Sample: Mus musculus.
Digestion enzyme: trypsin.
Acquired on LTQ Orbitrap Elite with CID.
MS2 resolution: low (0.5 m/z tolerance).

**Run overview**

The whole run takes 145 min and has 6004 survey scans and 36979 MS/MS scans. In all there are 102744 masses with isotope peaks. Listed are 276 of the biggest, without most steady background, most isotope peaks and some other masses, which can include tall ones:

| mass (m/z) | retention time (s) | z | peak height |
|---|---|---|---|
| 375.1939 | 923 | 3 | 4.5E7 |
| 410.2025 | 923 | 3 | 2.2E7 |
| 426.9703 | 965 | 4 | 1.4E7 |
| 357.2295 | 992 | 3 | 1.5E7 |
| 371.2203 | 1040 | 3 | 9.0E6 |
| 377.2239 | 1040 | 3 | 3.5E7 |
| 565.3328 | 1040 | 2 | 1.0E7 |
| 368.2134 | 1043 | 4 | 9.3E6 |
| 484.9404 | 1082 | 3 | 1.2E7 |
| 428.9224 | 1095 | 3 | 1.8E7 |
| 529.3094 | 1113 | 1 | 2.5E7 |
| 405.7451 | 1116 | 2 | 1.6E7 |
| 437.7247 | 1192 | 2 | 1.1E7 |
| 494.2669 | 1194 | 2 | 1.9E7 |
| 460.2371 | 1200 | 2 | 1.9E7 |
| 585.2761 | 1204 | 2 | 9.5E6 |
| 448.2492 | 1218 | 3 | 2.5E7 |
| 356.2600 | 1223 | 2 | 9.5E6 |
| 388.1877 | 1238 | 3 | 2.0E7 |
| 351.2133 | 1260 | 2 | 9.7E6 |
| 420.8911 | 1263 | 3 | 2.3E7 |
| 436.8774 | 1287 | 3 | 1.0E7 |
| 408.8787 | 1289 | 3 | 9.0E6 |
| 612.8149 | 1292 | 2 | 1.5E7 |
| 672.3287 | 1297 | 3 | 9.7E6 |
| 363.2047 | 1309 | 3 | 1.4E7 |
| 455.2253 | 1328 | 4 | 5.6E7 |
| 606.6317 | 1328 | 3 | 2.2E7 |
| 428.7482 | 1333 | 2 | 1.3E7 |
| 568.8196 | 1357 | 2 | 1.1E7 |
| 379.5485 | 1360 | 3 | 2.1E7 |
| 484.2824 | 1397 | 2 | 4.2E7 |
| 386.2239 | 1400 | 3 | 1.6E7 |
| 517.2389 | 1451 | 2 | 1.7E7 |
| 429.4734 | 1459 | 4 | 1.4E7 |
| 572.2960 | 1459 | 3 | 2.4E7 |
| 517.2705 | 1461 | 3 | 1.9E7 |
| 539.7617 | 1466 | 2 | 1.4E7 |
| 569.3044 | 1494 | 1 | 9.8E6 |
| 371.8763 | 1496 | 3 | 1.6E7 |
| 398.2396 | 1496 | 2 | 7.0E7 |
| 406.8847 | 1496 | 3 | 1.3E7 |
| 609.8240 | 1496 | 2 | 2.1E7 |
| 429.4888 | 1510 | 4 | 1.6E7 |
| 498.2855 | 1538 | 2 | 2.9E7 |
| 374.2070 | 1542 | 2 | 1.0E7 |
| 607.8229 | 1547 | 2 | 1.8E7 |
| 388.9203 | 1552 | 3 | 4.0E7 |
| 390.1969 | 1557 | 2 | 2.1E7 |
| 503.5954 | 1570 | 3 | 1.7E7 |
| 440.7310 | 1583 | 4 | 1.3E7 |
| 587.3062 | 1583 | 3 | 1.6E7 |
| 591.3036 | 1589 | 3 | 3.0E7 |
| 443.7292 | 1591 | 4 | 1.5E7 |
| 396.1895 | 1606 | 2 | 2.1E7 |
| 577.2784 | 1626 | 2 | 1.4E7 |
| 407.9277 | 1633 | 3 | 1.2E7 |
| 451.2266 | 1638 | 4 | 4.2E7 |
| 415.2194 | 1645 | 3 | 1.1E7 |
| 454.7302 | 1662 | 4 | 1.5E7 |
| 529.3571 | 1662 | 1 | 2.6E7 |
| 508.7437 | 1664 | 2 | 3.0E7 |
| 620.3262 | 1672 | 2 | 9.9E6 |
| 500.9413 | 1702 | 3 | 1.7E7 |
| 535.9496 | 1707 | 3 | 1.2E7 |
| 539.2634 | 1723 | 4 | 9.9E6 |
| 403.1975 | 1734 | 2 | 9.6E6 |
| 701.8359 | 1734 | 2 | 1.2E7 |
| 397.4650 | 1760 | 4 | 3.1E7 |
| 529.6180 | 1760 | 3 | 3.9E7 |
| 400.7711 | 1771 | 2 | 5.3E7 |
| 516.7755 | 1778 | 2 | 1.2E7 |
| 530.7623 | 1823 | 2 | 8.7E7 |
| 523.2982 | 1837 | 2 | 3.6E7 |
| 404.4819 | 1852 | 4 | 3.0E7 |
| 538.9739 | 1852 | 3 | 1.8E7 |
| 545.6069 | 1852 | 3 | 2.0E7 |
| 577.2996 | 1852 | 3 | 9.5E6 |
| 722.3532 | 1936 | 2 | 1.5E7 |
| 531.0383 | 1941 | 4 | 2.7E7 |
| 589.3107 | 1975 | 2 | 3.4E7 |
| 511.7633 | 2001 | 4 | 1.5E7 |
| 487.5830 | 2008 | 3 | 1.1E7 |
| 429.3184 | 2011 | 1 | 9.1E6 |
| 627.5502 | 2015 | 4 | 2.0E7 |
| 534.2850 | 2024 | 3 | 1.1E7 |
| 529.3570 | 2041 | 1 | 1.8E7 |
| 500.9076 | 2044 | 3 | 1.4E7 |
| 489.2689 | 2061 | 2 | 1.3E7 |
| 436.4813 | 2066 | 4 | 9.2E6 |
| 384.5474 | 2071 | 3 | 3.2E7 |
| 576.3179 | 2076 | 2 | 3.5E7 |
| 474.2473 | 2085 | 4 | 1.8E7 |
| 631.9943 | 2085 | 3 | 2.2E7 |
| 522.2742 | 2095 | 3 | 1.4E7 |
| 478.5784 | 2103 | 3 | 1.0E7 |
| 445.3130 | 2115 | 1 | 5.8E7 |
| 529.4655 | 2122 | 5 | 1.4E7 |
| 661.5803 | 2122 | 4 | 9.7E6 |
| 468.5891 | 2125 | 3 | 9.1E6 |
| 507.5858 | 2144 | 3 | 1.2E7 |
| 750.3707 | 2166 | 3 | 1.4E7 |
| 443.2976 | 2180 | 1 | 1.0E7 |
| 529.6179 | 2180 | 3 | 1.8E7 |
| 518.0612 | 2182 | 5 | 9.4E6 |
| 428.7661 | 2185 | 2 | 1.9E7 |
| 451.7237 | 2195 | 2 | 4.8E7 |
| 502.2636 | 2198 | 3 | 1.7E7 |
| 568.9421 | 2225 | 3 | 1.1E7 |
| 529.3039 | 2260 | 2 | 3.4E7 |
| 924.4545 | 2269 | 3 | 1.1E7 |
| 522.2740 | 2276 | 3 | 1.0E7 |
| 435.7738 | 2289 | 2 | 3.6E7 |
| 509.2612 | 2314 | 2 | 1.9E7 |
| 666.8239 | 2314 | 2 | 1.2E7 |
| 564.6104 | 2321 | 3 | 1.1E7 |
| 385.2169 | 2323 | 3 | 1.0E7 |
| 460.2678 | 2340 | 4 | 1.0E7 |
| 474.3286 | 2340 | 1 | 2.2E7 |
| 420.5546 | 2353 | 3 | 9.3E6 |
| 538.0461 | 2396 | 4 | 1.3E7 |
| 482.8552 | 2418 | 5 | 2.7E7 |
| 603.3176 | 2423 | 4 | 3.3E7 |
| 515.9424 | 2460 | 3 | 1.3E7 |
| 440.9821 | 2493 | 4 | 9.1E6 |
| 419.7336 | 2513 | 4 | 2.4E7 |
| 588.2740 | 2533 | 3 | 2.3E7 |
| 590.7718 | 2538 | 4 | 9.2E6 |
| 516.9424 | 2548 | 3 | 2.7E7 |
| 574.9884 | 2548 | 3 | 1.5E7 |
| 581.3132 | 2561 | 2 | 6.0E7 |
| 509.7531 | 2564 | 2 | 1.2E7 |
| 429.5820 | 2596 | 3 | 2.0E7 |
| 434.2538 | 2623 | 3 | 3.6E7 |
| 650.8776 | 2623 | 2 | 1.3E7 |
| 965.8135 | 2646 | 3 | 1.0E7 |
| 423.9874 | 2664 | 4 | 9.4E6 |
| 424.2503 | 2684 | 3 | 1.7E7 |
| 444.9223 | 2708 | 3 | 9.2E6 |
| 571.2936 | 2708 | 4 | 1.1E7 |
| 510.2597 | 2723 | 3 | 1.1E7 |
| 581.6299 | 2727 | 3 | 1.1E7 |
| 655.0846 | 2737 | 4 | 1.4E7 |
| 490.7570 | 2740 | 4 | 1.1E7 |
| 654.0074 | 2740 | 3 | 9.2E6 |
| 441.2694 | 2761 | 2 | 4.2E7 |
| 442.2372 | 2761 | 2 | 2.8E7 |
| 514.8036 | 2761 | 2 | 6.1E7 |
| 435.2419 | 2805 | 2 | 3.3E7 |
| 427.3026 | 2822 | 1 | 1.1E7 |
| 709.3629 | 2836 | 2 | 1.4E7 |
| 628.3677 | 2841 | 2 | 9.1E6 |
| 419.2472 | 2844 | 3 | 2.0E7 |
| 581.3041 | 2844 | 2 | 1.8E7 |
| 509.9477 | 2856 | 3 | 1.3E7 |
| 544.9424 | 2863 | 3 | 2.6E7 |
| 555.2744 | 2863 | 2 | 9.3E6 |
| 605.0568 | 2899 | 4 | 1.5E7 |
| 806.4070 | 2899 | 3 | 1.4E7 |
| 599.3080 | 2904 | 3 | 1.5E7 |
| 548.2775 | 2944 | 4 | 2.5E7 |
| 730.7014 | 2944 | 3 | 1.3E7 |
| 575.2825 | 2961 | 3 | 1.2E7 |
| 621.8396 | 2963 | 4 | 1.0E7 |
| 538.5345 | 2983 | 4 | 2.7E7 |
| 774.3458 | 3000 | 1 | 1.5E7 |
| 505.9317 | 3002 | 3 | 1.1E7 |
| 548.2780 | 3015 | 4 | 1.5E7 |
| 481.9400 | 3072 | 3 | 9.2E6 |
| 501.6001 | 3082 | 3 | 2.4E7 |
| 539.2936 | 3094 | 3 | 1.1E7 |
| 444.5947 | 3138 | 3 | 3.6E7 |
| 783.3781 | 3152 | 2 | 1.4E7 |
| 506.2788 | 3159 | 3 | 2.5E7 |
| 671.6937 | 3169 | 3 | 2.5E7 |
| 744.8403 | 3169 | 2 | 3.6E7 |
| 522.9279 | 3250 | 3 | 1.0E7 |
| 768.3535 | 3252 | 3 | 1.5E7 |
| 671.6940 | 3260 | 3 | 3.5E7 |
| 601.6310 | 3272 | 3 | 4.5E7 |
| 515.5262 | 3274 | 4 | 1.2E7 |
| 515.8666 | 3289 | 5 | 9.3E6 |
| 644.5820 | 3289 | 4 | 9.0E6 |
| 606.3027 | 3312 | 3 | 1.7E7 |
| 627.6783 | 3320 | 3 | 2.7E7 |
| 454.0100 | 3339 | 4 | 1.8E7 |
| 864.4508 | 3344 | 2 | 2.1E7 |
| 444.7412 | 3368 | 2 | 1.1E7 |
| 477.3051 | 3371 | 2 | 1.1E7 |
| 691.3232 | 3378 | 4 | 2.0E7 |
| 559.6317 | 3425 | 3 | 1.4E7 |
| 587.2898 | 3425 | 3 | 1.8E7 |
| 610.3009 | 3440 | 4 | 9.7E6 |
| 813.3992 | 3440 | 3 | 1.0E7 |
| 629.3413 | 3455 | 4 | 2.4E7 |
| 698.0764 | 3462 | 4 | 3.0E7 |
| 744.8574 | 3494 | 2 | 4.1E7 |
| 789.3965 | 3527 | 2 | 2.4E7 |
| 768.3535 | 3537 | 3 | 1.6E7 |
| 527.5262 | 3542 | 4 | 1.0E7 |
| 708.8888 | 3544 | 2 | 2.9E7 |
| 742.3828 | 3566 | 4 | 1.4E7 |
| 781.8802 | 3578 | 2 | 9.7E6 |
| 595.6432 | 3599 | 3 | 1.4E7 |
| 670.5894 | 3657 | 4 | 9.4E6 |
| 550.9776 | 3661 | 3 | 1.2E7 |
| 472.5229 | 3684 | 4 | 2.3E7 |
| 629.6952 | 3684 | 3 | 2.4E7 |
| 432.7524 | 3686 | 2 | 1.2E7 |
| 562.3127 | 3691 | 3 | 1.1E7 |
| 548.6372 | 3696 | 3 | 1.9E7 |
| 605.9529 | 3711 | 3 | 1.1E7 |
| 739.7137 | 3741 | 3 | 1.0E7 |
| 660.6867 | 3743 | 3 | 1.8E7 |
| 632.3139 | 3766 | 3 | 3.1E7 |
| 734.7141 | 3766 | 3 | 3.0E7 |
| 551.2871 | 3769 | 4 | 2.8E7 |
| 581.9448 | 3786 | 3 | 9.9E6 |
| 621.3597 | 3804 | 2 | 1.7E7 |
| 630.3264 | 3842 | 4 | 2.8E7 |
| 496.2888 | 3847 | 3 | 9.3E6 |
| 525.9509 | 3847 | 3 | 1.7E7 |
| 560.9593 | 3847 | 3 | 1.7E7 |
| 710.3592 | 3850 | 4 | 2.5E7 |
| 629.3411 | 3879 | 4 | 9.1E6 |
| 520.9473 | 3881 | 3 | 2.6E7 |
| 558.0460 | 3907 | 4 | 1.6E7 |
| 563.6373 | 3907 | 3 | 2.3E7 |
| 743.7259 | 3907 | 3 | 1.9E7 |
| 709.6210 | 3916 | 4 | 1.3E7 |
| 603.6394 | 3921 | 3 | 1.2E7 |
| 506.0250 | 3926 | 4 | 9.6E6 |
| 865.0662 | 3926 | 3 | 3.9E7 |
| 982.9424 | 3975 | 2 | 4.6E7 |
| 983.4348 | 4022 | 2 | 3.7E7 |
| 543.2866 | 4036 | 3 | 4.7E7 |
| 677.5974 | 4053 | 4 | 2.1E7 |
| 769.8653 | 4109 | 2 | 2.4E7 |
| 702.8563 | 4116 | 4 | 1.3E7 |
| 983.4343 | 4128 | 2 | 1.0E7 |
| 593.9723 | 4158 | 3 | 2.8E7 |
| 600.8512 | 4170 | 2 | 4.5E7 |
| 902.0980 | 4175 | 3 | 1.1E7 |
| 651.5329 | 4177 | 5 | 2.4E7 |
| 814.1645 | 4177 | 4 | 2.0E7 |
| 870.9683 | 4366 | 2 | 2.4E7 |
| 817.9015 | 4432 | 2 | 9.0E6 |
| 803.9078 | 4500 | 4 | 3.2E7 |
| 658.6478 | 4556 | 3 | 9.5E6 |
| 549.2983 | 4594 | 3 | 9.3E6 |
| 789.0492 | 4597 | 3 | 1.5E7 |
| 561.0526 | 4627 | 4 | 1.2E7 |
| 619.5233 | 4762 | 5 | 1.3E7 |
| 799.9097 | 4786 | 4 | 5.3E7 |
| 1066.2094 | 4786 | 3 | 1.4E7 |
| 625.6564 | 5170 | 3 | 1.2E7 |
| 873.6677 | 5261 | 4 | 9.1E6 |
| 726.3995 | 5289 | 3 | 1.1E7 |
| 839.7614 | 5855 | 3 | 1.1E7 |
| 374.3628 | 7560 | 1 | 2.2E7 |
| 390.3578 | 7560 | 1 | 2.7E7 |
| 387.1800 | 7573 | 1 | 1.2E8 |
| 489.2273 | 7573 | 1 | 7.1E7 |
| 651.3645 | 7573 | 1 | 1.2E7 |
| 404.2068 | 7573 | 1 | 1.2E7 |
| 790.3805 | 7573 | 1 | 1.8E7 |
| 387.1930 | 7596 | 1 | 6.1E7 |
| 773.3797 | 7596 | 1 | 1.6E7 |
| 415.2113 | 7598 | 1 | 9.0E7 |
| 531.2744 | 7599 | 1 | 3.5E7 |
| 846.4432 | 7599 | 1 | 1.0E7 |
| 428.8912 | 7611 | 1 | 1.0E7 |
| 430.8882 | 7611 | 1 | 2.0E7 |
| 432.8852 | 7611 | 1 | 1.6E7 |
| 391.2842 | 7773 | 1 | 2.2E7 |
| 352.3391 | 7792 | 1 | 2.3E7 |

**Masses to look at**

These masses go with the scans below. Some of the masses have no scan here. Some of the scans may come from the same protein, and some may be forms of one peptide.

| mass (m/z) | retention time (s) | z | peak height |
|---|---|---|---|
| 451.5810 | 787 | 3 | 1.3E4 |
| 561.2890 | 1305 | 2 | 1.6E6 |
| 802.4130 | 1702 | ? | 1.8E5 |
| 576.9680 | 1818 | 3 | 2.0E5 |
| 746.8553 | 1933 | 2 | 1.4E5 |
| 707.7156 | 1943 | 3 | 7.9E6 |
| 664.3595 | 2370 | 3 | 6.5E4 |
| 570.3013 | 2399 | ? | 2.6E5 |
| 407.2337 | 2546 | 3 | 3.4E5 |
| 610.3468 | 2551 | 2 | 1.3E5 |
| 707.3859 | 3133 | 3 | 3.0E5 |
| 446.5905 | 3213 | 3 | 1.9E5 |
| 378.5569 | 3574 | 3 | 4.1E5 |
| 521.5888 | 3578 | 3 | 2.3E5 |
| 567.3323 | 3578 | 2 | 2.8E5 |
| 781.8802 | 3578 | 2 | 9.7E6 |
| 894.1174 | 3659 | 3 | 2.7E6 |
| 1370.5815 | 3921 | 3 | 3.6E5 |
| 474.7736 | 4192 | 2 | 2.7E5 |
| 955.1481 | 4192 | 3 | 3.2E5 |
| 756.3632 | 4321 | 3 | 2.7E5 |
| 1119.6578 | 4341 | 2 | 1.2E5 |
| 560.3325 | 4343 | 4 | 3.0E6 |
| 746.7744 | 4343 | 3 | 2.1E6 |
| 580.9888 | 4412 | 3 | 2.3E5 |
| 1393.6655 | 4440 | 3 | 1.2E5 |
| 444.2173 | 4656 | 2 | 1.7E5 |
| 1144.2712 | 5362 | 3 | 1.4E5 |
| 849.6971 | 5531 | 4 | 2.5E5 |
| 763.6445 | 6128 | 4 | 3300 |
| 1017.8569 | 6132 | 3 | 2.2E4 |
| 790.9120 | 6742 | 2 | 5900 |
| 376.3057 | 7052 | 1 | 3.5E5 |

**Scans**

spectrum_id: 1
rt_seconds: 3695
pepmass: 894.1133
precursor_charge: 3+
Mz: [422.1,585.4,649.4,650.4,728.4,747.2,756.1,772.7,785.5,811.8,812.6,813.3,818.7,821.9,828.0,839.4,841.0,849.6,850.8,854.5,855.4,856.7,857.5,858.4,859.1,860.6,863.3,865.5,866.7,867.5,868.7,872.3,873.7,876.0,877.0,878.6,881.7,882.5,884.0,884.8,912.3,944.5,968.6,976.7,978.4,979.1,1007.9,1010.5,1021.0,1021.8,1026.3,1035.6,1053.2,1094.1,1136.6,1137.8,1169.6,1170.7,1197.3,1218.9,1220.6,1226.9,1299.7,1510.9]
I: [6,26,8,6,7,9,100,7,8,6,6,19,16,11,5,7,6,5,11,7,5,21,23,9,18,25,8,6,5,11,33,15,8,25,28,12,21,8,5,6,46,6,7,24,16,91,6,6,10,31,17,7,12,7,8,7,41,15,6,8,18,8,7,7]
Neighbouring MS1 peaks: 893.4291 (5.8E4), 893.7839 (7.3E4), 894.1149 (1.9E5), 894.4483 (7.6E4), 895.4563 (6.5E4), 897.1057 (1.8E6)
Peak annotations: {"585.4": "y11++", "756.1": "y14++", "785.5": "y7", "860.6": "y23+++", "868.7": "y16++", "912.3": "y17++", "976.7": "y18++", "1026.3": "y19++", "1169.6": "y11", "1299.7": "y12-NH3", "1510.9": "y14"}
Peptide: TEK[Carbamyl]EVVESPQPPFPGETPQSGLQR 20%; [Carbamyl]-TEKEVVESPQPPFPGETPQSGLQR 15%
Localization is not certain.
Source protein: SH3 and cysteine-rich domain-containing protein 3 (Stac3, Q8BZ71), if the peptide is right

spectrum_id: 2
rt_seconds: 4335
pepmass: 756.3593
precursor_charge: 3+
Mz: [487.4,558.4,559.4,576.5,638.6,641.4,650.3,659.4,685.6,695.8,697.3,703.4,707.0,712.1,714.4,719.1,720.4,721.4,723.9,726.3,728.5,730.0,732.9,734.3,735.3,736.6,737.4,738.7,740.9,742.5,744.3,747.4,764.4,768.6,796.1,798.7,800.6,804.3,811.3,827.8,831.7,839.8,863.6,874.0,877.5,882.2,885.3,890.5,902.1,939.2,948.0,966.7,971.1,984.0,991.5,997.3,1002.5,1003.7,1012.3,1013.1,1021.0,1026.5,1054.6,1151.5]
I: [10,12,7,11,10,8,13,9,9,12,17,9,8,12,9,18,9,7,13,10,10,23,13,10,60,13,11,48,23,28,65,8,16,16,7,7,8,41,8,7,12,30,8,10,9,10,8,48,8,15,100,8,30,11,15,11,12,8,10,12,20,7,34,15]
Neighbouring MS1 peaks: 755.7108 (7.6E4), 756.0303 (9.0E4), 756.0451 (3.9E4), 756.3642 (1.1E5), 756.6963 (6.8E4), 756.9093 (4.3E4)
Peak annotations: {"487.4": "y5", "576.5": "y10++", "650.3": "y6", "695.8": "b12++", "719.1": "y13++", "747.4": "y7-NH3", "764.4": "y7", "811.3": "y15++", "877.5": "y8", "984.0": "b17++", "991.5": "y9", "1151.5": "y10"}
Peptide: THFFLNAGN[Deamidated]LC[Carbamidomethyl]NLNYGEGPK 70%; THFFLN[Deamidated]AGNLC[Carbamidomethyl]NLNYGEGPK 15%
Localization is not certain.
Source protein: Sorting and assembly machinery component 50 homolog (Samm50, Q8BGH2)

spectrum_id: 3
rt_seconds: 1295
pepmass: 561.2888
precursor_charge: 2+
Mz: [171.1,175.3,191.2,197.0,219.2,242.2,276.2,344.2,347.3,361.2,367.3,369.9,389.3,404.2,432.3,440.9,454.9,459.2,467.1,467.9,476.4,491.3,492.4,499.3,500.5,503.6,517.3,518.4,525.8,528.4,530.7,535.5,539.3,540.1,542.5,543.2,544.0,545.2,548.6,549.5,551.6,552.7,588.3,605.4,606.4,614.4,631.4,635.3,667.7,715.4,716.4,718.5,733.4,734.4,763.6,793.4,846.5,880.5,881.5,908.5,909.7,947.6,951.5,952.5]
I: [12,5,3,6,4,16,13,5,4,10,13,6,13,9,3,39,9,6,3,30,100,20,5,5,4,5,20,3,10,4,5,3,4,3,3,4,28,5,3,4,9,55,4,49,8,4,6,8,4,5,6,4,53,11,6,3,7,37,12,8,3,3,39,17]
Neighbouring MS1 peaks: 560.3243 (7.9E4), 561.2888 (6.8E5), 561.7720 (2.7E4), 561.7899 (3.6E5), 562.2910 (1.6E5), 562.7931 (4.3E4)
Peak annotations: {"171.1": "b2", "175.3": "y1", "242.2": "b3", "276.2": "y2", "361.2": "a4", "367.3": "y6++", "389.3": "b4", "404.2": "y3", "440.9": "y7++", "476.4": "y8++", "491.3": "y4", "492.4": "y4 13C", "499.3": "b5-H2O", "517.3": "b5", "518.4": "b5 13C", "525.8": "y9++", "552.7": "prec-H2O++", "588.3": "y5-NH3", "605.4": "y5", "606.4": "y5 13C", "614.4": "b6-NH3", "631.4": "b6", "715.4": "y6-H2O", "716.4": "y6-NH3", "718.5": "b7", "733.4": "y6", "734.4": "y6 13C", "846.5": "b8", "880.5": "y7", "881.5": "y7 13C", "947.6": "b9", "951.5": "y8", "952.5": "y8 13C"}
Peptide: AVAFQNSQTR 99%
Source protein: Cytochrome b-c1 complex subunit 2, mitochondrial (Uqcrc2, Q9DB77)

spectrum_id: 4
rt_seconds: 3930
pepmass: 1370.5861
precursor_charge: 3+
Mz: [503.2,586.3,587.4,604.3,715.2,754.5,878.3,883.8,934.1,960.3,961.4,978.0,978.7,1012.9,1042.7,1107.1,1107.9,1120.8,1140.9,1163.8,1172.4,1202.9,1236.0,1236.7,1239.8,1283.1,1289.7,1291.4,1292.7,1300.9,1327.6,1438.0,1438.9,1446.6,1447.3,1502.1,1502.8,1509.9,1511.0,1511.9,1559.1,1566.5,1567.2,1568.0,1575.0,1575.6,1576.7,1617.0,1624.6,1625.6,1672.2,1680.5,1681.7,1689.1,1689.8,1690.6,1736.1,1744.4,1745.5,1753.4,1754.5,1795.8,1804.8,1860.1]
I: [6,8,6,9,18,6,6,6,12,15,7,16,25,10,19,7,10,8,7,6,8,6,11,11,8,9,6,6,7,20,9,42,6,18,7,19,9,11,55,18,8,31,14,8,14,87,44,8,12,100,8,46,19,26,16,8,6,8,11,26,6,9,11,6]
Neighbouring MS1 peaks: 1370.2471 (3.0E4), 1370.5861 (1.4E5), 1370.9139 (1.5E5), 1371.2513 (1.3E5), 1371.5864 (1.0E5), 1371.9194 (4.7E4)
Peak annotations: {"754.5": "y6", "878.3": "y14++", "978.0": "y16++", "1042.7": "y17++", "1107.1": "y18++", "1202.9": "y29+++", "1236.0": "y20++", "1239.8": "y10", "1289.7": "b31+++", "1300.9": "y21++", "1327.6": "y32+++", "1446.6": "y23++", "1511.0": "y24++", "1575.6": "y25++", "1624.6": "y26++", "1689.1": "y27++", "1744.4": "y28-H2O++", "1753.4": "y28++"}
Peptide: [Carbamyl]-SDEETEQVEEQYEEEEEAQEEEEVQEEEKPRPK 55%
Source protein: a variant or close relative of Troponin T, fast skeletal muscle (Tnnt3, Q9QZ47), if the peptide is right

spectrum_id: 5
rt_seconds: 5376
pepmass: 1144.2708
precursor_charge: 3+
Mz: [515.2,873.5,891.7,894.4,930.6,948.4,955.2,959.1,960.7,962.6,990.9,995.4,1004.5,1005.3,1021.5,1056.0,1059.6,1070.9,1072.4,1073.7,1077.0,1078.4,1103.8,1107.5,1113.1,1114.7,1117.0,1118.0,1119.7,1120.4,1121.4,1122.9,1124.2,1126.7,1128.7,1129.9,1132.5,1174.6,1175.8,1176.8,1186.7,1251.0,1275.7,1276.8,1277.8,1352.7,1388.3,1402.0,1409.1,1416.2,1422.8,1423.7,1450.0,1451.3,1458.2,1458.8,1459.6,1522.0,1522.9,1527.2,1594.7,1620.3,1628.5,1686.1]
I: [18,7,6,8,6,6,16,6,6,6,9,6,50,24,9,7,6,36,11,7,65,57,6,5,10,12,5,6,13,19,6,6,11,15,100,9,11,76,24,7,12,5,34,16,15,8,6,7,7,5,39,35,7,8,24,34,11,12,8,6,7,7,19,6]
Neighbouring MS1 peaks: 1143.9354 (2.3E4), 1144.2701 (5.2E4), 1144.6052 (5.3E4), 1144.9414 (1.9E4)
Peak annotations: {"515.2": "y5", "955.2": "b17++", "960.7": "b9", "962.6": "y9", "1004.5": "b18++", "1059.6": "y10-H2O", "1073.7": "b10", "1078.4": "b19++", "1119.7": "b20-H2O++", "1128.7": "b20++", "1174.6": "y11", "1175.8": "y11 13C", "1186.7": "b11", "1275.7": "y12", "1276.8": "y12 13C", "1422.8": "y13", "1423.7": "y13 13C", "1458.2": "b26++", "1522.0": "y14", "1522.9": "y14 13C"}
Peptide: IHKLVIANALIEDEGEYVFTPDAYNVPLSAK as its M+1 isotope 90%
Source protein: Myosin-binding protein C, slow-type (Mybpc1, A0A571BEN1)

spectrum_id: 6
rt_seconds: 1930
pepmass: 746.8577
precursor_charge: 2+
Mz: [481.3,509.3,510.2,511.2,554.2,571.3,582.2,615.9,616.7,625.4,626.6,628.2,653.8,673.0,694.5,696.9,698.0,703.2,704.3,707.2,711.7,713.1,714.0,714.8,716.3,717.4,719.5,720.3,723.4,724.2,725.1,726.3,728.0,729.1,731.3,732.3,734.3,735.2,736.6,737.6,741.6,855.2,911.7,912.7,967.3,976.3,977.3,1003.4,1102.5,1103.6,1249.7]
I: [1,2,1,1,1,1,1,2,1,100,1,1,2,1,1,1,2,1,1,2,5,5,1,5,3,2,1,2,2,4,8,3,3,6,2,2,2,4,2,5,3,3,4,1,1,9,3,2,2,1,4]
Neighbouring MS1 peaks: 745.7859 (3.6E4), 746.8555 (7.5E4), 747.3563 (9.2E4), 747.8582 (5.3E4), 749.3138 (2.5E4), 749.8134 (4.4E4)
Peak annotations: {"615.9": "y10++"}
Peptide: M[Oxidation]NKVNYSESLYK as its M+1 isotope 25%; M[Oxidation]N[Deamidated]KVNYSESLYK 20%
Source protein: Nebulin (Neb, A0A571BF46), if the peptide is right

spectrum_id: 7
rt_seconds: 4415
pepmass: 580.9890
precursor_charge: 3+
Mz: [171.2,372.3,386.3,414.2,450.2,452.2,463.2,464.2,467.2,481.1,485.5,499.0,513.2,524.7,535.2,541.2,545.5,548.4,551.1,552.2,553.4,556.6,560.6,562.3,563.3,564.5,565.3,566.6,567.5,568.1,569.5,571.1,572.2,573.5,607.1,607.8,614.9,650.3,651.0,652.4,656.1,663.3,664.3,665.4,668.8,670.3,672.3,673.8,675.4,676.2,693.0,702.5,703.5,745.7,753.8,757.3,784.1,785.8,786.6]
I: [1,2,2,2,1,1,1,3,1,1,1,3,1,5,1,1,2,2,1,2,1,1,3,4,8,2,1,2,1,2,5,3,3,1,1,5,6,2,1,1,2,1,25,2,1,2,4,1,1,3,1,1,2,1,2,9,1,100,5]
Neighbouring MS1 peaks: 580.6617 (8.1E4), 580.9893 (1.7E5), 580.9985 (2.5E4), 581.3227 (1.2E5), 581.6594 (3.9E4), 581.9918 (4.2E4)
Peak annotations: {"414.2": "b4", "614.9": "y11++", "664.3": "y12++", "757.3": "y13++", "785.8": "y14++"}
Peptide: GIGWVPIDSLEVEKAK 90%
Source protein: Nebulin (Neb, A0A571BF46)

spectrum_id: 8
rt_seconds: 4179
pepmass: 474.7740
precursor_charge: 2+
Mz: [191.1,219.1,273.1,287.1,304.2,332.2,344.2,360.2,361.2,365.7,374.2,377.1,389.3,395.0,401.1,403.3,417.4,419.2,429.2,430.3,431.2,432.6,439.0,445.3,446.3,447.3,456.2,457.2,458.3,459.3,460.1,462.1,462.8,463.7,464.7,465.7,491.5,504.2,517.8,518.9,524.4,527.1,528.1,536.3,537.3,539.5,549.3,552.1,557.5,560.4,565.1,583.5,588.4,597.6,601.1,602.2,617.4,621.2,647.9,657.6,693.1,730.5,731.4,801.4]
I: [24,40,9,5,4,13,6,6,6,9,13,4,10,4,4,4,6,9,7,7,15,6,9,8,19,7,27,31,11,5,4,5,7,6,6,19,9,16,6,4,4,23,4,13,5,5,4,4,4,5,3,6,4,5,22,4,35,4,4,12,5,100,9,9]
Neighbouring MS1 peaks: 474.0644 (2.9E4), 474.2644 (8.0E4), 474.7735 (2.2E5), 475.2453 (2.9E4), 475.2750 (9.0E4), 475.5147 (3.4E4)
Peak annotations: {"191.1": "a2", "219.1": "b2", "304.2": "a3", "332.2": "b3", "365.7": "y6++", "389.3": "y3", "445.3": "b4", "465.7": "prec-H2O++", "504.2": "y4", "560.4": "b5", "617.4": "y5", "730.5": "y6", "731.4": "y6 13C", "801.4": "y7"}
Peptide: FALLDLEK 99%
Source protein: Myomesin-3 (Myom3, A2ABU4)

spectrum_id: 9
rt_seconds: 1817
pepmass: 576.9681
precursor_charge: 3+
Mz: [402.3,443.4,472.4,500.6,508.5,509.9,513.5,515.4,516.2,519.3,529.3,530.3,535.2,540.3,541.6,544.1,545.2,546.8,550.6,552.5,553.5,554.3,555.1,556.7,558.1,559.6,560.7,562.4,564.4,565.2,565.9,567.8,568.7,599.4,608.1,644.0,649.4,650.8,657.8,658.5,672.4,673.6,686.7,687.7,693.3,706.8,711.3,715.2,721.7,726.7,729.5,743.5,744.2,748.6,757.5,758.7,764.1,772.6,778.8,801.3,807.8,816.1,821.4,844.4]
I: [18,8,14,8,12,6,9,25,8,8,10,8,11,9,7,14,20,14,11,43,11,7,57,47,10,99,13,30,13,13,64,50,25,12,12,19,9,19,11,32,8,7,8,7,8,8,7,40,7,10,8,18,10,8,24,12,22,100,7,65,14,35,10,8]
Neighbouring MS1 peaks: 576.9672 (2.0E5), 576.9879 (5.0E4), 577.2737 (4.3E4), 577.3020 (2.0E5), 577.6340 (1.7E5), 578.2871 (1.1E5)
Peak annotations: {"402.3": "y3", "443.4": "y7++ or b11+++", "515.4": "y4", "516.2": "y4 13C", "608.1": "b10++", "686.7": "y11++", "711.3": "b6-H2O", "715.2": "y12++", "729.5": "b6", "757.5": "y6", "758.7": "y6 13C", "772.6": "y13++", "844.4": "b7"}
Peptide: K[Carbamidomethyl]DGEEIDKNQINIR 25%; KDGEEID[Carbamidomethyl]KNQINIR 15%; KDGEE[Carbamidomethyl]IDKNQINIR 10%; [Carbamidomethyl]-KDGEEIDKNQINIR 5%
Localization is not certain.
Source protein: Myosin-binding protein C, slow-type (Mybpc1, A0A571BEN1), if the peptide is right

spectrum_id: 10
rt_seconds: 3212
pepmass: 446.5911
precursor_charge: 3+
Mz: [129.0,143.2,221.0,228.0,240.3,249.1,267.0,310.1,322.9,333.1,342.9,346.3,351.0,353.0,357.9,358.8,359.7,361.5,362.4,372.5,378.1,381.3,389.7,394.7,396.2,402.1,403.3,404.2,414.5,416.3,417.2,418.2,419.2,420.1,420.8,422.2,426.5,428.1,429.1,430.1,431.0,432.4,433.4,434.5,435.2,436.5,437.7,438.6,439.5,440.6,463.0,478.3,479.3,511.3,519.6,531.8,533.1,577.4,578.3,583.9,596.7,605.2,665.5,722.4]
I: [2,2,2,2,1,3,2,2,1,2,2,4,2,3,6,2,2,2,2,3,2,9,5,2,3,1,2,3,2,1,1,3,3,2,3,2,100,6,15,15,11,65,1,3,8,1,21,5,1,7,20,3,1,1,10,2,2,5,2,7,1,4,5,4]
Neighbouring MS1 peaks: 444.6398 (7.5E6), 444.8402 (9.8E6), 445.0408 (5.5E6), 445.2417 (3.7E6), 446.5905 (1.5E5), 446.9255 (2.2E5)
Peak annotations: {"357.9": "y6++", "381.3": "b6++", "396.2": "b3-H2O", "463.0": "y8++", "478.3": "y4", "519.6": "y9++", "577.4": "y5", "578.3": "y5 13C"}
Peptide: EK[Carbamyl]IPLHVFSPK 60%; [Carbamyl]-EKIPLHVFSPK 25%
Localization is not certain.
Source protein: PDZ and LIM domain 5 (Pdlim5, Q9CRA2), if the peptide is right

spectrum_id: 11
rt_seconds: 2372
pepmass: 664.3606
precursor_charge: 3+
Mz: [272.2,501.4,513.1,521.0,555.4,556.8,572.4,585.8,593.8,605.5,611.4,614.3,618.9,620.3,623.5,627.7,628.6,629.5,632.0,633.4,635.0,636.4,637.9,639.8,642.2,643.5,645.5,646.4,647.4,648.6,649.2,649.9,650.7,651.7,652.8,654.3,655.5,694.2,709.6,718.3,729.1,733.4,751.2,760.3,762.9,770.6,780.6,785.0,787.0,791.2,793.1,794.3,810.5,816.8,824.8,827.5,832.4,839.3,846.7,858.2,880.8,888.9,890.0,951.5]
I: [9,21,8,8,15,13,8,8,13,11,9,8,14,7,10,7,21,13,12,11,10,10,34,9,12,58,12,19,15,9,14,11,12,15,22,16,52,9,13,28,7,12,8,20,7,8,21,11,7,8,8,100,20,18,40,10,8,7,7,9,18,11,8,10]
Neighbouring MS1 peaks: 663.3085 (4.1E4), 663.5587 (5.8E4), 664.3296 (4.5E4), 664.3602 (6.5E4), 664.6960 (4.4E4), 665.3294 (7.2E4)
Peak annotations: {"521.0": "b9++", "694.2": "b12++", "733.4": "y6", "751.2": "b13++", "794.3": "b14++", "832.4": "y14++", "888.9": "y15++", "951.5": "y8"}
Peptide: SQLKIDK[Carbamidomethyl]AVAFQNSQTR 30%; SQLK[Carbamidomethyl]IDKAVAFQNSQTR 25%; [Carbamidomethyl]-SQLKIDKAVAFQNSQTR 10%
Localization is not certain.
Source protein: Cytochrome b-c1 complex subunit 2, mitochondrial (Uqcrc2, Q9DB77), if the peptide is right

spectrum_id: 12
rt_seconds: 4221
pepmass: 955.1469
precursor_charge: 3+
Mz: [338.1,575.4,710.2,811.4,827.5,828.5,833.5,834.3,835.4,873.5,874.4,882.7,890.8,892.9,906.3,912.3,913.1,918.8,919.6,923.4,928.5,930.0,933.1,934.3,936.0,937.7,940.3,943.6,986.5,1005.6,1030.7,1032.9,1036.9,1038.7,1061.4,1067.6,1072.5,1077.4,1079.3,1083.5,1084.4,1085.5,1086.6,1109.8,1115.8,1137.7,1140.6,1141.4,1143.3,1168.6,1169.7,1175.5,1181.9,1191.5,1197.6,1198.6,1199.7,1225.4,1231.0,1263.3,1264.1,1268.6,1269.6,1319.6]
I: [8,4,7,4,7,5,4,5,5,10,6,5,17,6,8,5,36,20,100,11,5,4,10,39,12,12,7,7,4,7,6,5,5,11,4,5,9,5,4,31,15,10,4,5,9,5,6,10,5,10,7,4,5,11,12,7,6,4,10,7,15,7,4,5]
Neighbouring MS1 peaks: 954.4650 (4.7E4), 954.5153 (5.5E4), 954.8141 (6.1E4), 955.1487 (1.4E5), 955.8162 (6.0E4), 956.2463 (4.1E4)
Peak annotations: {"710.2": "y5", "833.5": "b15++", "835.4": "b7", "873.5": "y6", "874.4": "y6 13C", "890.8": "b16++", "930.0": "y15++", "986.5": "y7", "1005.6": "b9", "1072.5": "y18++", "1083.5": "y8", "1084.4": "y8 13C", "1140.6": "a10", "1141.4": "y19++", "1168.6": "b10", "1169.7": "b10 13C", "1264.1": "b22++"}
Peptide: IIENLHDVAYKNALAN[Deamidated]PLYC[Carbamidomethyl]PDYR 40%; IIENLHDVAYKNALANPLYC[Carbamidomethyl]PDYR as its M+1 isotope 40%; IIENLHDVAYKN[Deamidated]ALANPLYC[Carbamidomethyl]PDYR 5%
Source protein: Cytochrome b-c1 complex subunit 2, mitochondrial (Uqcrc2, Q9DB77)

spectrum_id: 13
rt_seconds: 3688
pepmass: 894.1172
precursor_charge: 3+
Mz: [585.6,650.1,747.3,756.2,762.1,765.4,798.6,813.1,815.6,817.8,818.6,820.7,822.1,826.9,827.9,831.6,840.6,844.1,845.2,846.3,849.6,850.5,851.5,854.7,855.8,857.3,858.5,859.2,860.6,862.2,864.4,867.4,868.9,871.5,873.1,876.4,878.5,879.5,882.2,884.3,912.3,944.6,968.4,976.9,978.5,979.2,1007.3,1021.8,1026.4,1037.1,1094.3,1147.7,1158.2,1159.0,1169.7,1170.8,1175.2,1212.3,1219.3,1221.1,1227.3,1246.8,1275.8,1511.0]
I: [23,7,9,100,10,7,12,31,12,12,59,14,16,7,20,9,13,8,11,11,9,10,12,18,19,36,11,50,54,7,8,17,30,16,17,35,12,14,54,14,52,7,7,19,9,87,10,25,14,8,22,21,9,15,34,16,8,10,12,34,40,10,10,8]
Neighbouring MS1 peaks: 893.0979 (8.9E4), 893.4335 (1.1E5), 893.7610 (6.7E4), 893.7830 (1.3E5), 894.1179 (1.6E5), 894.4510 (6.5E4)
Peak annotations: nothing assigned
Peptide: no peptide assigned

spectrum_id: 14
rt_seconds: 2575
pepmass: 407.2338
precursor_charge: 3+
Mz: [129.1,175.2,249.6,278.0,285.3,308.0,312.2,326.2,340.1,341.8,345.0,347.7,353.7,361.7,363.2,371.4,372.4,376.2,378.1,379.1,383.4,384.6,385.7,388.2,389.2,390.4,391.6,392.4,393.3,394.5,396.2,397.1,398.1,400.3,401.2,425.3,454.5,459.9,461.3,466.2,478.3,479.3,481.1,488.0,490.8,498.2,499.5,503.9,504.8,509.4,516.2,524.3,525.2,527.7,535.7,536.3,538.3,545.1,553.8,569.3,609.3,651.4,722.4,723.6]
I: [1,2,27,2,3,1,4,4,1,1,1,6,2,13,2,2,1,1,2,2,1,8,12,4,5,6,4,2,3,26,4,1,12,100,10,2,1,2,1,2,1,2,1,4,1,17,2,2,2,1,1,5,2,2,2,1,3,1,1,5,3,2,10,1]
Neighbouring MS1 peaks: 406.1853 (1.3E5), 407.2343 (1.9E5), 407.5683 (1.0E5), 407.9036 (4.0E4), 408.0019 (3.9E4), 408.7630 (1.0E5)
Peak annotations: {"249.6": "b5++", "285.3": "b6++", "326.2": "y5++", "361.7": "y6++", "390.4": "b8++", "498.2": "b5", "538.3": "y4", "569.3": "b6", "722.4": "y6", "723.6": "y6 13C"}
Peptide: AAVQKAIPMYK 95%
Source protein: V-type proton ATPase subunit E 1 (Atp6v1e1, P50518)

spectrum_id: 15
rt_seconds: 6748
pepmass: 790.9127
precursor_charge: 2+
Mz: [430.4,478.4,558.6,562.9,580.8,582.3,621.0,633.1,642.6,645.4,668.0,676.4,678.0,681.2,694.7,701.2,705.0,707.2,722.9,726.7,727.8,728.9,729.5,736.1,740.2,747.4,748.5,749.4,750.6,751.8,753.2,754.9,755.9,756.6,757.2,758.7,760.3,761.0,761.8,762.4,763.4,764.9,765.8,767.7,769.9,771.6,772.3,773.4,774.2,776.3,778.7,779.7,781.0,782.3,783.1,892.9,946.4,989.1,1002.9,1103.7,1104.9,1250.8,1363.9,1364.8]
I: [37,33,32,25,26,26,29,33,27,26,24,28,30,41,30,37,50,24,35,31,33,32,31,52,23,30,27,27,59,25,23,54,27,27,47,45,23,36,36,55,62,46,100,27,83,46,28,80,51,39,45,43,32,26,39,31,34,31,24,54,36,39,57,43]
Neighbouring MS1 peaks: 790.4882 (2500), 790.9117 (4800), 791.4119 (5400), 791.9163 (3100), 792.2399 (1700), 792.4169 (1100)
Peak annotations: {"430.4": "y4", "478.4": "b4", "558.6": "y5", "645.4": "y12++", "676.4": "b6-H2O", "694.7": "b6", "782.3": "prec-H2O++", "1002.9": "y9", "1103.7": "y10", "1250.8": "b11", "1363.9": "b12", "1364.8": "b12 13C"}
Peptide: [Carbamyl]-FTSVTDSLEQVLAK 85%
Source protein: Nebulin (Neb, A0A571BF46)

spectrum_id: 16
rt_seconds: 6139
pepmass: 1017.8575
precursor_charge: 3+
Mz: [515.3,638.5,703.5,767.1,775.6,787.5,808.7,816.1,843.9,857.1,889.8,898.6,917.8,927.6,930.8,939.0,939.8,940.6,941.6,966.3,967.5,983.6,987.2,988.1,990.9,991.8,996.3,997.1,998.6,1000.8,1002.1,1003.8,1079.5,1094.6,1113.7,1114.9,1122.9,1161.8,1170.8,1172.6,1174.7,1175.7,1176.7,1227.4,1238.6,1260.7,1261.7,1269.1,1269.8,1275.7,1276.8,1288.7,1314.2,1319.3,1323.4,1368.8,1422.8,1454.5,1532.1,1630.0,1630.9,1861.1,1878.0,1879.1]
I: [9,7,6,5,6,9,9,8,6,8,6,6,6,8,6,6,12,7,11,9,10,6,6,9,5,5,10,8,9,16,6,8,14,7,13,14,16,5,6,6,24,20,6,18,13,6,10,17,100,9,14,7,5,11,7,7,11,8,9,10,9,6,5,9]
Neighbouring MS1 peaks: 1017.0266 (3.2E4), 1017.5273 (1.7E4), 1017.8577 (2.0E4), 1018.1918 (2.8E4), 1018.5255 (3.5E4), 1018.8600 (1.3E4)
Peak annotations: {"515.3": "y5", "638.5": "y12++", "808.7": "b8", "898.6": "y16-H2O++", "930.8": "b17-H2O++", "939.8": "b17++", "988.1": "b18++", "1000.8": "y18++", "1113.7": "y20-H2O++", "1122.9": "y20++", "1174.7": "y11", "1175.7": "y11 13C", "1238.6": "b12", "1269.1": "b23++", "1275.7": "y12", "1319.3": "y24-H2O++", "1422.8": "y13", "1630.0": "b15", "1630.9": "b15 13C", "1861.1": "b17-NH3", "1878.0": "b17"}
Peptide: LVIANALIEDEGEYVFTPDAYNVPLSAK 90%
Source protein: Myosin-binding protein C, slow-type (Mybpc1, A0A571BEN1)

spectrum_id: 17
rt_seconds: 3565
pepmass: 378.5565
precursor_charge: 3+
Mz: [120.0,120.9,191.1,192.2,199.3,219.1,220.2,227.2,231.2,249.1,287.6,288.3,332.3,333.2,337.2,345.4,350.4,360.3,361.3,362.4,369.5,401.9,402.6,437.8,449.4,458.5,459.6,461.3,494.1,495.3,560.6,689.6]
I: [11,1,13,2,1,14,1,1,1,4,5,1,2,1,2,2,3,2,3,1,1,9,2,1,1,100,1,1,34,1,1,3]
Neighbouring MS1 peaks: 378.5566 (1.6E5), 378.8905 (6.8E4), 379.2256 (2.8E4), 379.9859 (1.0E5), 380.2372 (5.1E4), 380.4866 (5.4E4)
Against scan 8, this peptide measures about 185.11 Da heavier. Recurring here: scan 8's b2. Moved by the same mass, divided by the ion's charge: scan 8's y4 to 689.6 (y6 here), y6++ to 458.5 (y8++ here).
Peak annotations: {"120.0": "immonium F", "191.1": "a2", "219.1": "b2", "287.6": "y5++", "401.9": "y7++ or b7++", "458.5": "y8++", "494.1": "y9++", "689.6": "y6"}
Peptide: FALLDLEKGK 99%
Source protein: Myomesin-3 (Myom3, A2ABU4)

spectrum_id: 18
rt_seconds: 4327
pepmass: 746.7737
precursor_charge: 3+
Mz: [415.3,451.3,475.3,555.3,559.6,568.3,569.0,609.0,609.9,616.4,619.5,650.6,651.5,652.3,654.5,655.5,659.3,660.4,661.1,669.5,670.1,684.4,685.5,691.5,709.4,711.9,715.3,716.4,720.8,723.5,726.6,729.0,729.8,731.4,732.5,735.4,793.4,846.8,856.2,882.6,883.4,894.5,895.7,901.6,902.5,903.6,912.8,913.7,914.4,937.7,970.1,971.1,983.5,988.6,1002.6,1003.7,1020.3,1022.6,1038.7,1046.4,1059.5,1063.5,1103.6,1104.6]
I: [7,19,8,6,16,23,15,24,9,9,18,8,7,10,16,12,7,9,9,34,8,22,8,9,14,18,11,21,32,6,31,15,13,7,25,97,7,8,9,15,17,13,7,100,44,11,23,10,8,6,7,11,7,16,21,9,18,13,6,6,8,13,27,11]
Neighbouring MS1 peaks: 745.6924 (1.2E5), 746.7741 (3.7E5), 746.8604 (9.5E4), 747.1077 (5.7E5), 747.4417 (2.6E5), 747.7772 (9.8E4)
Peak annotations: {"415.3": "b4", "451.3": "y8++", "475.3": "y4", "559.6": "b10-H2O++", "568.3": "b10++", "609.0": "y11++ or y16+++", "669.5": "b12++", "684.4": "b6", "685.5": "b6 13C", "691.5": "y6", "856.2": "y15++", "882.6": "b16++", "894.5": "b8", "895.7": "b8 13C", "901.6": "y8", "902.5": "y8 13C", "912.8": "y16++", "937.7": "b17-H2O++", "970.1": "y17++", "1002.6": "y9", "1003.7": "y9 13C", "1022.6": "b9", "1063.5": "y19++", "1103.6": "y10", "1104.6": "y10 13C"}
Peptide: LSVDLRPLKITTPLTDQTVK 99%
Source protein: Myosin-binding protein C, slow-type (Mybpc1, A0A571BEN1)

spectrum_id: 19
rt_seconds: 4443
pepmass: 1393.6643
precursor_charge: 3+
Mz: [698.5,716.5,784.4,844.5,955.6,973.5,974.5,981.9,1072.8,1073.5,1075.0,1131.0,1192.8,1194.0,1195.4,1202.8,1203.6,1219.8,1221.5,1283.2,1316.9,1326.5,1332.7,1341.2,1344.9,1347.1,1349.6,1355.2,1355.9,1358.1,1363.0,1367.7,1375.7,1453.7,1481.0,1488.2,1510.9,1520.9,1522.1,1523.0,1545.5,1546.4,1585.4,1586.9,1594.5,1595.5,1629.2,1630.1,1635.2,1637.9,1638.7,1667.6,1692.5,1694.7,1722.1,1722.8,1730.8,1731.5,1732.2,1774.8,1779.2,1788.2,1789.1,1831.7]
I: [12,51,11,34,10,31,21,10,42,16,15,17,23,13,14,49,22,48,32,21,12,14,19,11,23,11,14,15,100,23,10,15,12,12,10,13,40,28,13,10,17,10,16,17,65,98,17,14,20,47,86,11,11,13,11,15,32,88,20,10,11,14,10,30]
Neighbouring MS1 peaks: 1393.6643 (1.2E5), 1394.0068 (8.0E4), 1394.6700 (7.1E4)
Peak annotations: {"698.5": "y7-H2O", "716.5": "y7", "844.5": "y8", "955.6": "y9-H2O", "973.5": "y9", "974.5": "y9 13C", "1072.8": "y10", "1075.0": "y20++", "1202.8": "y11-NH3 or y22++", "1219.8": "y11", "1221.5": "y35+++", "1332.7": "y12", "1453.7": "y26++", "1481.0": "b28++", "1510.9": "y28++", "1520.9": "y14", "1522.1": "y14 13C", "1545.5": "b29-H2O++", "1638.7": "y31++", "1731.5": "y33++", "1774.8": "b17", "1788.2": "y34++", "1831.7": "y35++"}
Peptide: DSEWSLGESPAGGEEQDKQN[Deamidated]ANSQLSTLFVEKPQTGSVK 45%; DSEWSLGESPAGGEEQDKQNAN[Deamidated]SQLSTLFVEKPQTGSVK 15%; DSEWSLGESPAGGEEQ[Deamidated]DKQNANSQLSTLFVEKPQTGSVK 10%; DSEWSLGESPAGGEEQDKQ[Deamidated]NANSQLSTLFVEKPQTGSVK 10%
Localization is not certain.
Source protein: a variant or close relative of Myosin-binding protein C, slow-type (Mybpc1, A0A571BEN1)

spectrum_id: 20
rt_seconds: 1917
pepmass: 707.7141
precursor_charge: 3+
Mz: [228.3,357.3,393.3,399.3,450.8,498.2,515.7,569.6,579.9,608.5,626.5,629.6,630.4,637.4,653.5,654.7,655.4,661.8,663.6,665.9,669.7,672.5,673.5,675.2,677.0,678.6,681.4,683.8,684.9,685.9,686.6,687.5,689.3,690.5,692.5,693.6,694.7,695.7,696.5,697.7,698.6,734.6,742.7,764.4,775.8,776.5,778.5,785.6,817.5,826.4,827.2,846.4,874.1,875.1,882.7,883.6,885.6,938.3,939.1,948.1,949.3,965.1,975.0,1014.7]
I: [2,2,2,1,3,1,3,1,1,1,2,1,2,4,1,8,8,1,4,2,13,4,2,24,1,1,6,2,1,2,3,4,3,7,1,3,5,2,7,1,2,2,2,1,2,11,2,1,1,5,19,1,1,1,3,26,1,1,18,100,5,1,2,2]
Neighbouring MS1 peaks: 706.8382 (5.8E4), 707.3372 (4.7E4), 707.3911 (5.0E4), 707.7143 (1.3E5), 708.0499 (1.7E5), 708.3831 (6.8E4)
Peak annotations: nothing assigned
Peptide: unassigned

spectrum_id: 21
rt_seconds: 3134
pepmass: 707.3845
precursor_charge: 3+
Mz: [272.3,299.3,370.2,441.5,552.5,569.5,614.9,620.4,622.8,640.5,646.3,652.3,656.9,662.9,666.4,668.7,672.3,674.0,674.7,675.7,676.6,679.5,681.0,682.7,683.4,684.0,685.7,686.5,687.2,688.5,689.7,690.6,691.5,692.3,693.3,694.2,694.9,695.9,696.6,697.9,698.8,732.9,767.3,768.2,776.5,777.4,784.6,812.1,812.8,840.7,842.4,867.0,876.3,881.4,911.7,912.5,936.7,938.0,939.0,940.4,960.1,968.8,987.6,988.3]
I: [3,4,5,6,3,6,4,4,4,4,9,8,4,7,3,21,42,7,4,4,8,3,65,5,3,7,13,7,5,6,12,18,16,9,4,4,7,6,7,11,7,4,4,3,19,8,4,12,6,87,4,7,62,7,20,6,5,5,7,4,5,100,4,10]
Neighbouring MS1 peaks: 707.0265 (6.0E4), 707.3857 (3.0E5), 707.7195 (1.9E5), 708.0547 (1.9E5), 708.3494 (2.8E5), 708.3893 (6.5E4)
Peak annotations: {"299.3": "b3", "370.2": "b4", "646.3": "y18+++", "668.7": "y11++ or b13++", "732.9": "y12++", "776.5": "y13++ or b15++", "784.6": "y7", "812.1": "y14++", "840.7": "y15++", "876.3": "y16++", "911.7": "y17++", "968.8": "y18++", "987.6": "b19++"}
Peptide: AINAAGASEPKYYSQPILVK 99%
Source protein: Myosin-binding protein C, slow-type (Mybpc1, A0A571BEN1)

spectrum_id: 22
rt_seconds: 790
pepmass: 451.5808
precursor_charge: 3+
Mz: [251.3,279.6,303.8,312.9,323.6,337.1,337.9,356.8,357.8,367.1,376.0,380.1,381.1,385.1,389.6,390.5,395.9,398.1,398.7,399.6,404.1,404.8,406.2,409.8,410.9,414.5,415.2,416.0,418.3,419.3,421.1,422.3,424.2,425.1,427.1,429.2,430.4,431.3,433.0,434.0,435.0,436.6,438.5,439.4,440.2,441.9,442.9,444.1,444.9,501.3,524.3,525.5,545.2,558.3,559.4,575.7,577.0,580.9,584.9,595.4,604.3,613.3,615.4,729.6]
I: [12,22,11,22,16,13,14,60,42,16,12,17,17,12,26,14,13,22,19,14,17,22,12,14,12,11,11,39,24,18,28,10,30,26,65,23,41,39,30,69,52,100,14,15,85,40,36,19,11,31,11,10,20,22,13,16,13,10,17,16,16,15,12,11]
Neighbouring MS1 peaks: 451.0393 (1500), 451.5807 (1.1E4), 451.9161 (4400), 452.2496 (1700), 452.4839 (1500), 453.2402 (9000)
Peak annotations: {"404.1": "y4", "406.2": "b3-H2O", "416.0": "y8++", "424.2": "b3", "427.1": "b7++", "501.3": "y5", "615.4": "y6"}
Peptide: KTH[Carbamidomethyl]VTNNPGTVK 35%; K[Carbamidomethyl]THVTNNPGTVK 20%; [Carbamidomethyl]-KTHVTNNPGTVK 10%
Localization is not certain.
Source protein: PDZ and LIM domain 5 (Pdlim5, Q9CRA2), if the peptide is right

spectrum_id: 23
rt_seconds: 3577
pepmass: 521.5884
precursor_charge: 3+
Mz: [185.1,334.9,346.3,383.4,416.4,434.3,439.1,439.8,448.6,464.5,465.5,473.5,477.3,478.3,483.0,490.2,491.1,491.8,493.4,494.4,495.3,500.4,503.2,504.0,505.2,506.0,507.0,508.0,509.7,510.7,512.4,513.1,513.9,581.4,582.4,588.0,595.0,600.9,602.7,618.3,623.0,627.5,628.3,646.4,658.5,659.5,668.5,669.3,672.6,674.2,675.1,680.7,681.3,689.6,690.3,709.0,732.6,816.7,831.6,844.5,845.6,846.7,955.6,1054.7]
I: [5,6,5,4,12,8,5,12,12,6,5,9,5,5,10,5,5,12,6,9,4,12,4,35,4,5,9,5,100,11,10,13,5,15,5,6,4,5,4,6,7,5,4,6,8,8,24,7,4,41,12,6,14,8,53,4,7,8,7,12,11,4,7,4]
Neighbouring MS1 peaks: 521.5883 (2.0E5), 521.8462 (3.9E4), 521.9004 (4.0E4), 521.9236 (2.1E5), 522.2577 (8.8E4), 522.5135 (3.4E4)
Peak annotations: {"185.1": "b2", "416.4": "y7++", "448.6": "b9++", "473.5": "y8++", "483.0": "b10-H2O++", "490.2": "b5", "491.8": "b10++", "494.4": "y4", "581.4": "y5", "582.4": "y5 13C", "618.3": "b7", "646.4": "y12++", "668.5": "y6", "669.3": "y6 13C", "690.3": "y13++", "709.0": "b14++", "732.6": "b8", "831.6": "y7"}
Peptide: ALSSMGANYSSYLAK 99%
Source protein: Troponin T, fast skeletal muscle (Tnnt3, Q9QZ47)

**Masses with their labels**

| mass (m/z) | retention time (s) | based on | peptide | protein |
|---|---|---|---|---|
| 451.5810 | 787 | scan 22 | KTH[Carbamidomethyl]VTNNPGTVK (only a guess) | Pdlim5, if the peptide is right |
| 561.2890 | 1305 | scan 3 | AVAFQNSQTR | Uqcrc2 |
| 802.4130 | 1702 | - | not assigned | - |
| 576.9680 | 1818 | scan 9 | K[Carbamidomethyl]DGEEIDKNQINIR (only a guess) | Mybpc1, if the peptide is right |
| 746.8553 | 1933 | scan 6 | M[Oxidation]NKVNYSESLYK as its M+1 isotope (only a guess) | Neb, if the peptide is right |
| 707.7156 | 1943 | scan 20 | not assigned | - |
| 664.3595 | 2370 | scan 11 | SQLKIDK[Carbamidomethyl]AVAFQNSQTR (only a guess) | Uqcrc2, if the peptide is right |
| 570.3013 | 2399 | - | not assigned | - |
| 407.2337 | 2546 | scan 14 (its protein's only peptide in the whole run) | AAVQKAIPMYK | Atp6v1e1 (rests on one peptide) |
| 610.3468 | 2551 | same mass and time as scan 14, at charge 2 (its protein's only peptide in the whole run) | AAVQKAIPMYK | Atp6v1e1 (rests on one peptide) |
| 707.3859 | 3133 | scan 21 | AINAAGASEPKYYSQPILVK | Mybpc1 |
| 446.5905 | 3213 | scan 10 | EK[Carbamyl]IPLHVFSPK (uncertain) | Pdlim5, if the peptide is right |
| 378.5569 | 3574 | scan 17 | FALLDLEKGK | Myom3 |
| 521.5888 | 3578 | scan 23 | ALSSMGANYSSYLAK | Tnnt3 |
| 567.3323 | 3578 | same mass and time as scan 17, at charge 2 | FALLDLEKGK | Myom3 |
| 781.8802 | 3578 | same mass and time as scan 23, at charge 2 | ALSSMGANYSSYLAK | Tnnt3 |
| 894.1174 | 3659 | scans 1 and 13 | TEK[Carbamyl]EVVESPQPPFPGETPQSGLQR (only a guess) | Stac3, if the peptide is right |
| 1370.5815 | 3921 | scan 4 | [Carbamyl]-SDEETEQVEEQYEEEEEAQEEEEVQEEEKPRPK (uncertain) | a variant or close relative of Tnnt3, if the peptide is right |
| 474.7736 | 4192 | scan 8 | FALLDLEK | Myom3 |
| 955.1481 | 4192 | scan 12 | IIENLHDVAYKNALAN[Deamidated]PLYC[Carbamidomethyl]PDYR (modification uncertain) | Uqcrc2 |
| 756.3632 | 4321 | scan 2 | THFFLNAGN[Deamidated]LC[Carbamidomethyl]NLNYGEGPK (site uncertain) | Samm50 |
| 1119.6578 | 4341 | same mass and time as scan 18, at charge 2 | LSVDLRPLKITTPLTDQTVK | Mybpc1 |
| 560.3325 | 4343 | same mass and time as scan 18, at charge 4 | LSVDLRPLKITTPLTDQTVK | Mybpc1 |
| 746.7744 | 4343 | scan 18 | LSVDLRPLKITTPLTDQTVK | Mybpc1 |
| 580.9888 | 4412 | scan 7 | GIGWVPIDSLEVEKAK | Neb |
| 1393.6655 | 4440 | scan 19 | DSEWSLGESPAGGEEQDKQN[Deamidated]ANSQLSTLFVEKPQTGSVK (site uncertain) | a variant or close relative of Mybpc1 |
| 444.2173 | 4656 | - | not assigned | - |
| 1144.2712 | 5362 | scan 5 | IHKLVIANALIEDEGEYVFTPDAYNVPLSAK as its M+1 isotope | Mybpc1 |
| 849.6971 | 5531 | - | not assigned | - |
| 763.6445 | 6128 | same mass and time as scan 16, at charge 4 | LVIANALIEDEGEYVFTPDAYNVPLSAK | Mybpc1 |
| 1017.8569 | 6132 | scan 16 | LVIANALIEDEGEYVFTPDAYNVPLSAK | Mybpc1 |
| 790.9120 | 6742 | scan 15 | [Carbamyl]-FTSVTDSLEQVLAK | Neb |
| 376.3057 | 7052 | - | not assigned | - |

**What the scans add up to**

- Scans 3 and 12: 2 peptides of Cytochrome b-c1 complex subunit 2, mitochondrial (Uqcrc2, Q9DB77). These scans cover residues 163-196 of its 453 residues. Scan 11 may belong here too.
- Scans 5, 16, 18, 19 and 21: 5 peptides of Myosin-binding protein C, slow-type (Mybpc1, A0A571BEN1) or of its close relatives. Scan 9 may belong here too.
- Scans 7 and 15: 2 peptides of Nebulin (Neb, A0A571BF46). These scans cover residues 1685-1700 and 2937-2950 of its 7488 residues. Scan 6 may belong here too.
- Scans 8 and 17: 2 peptides of Myomesin-3 (Myom3, A2ABU4). These scans cover residues 561-570 of its 1439 residues.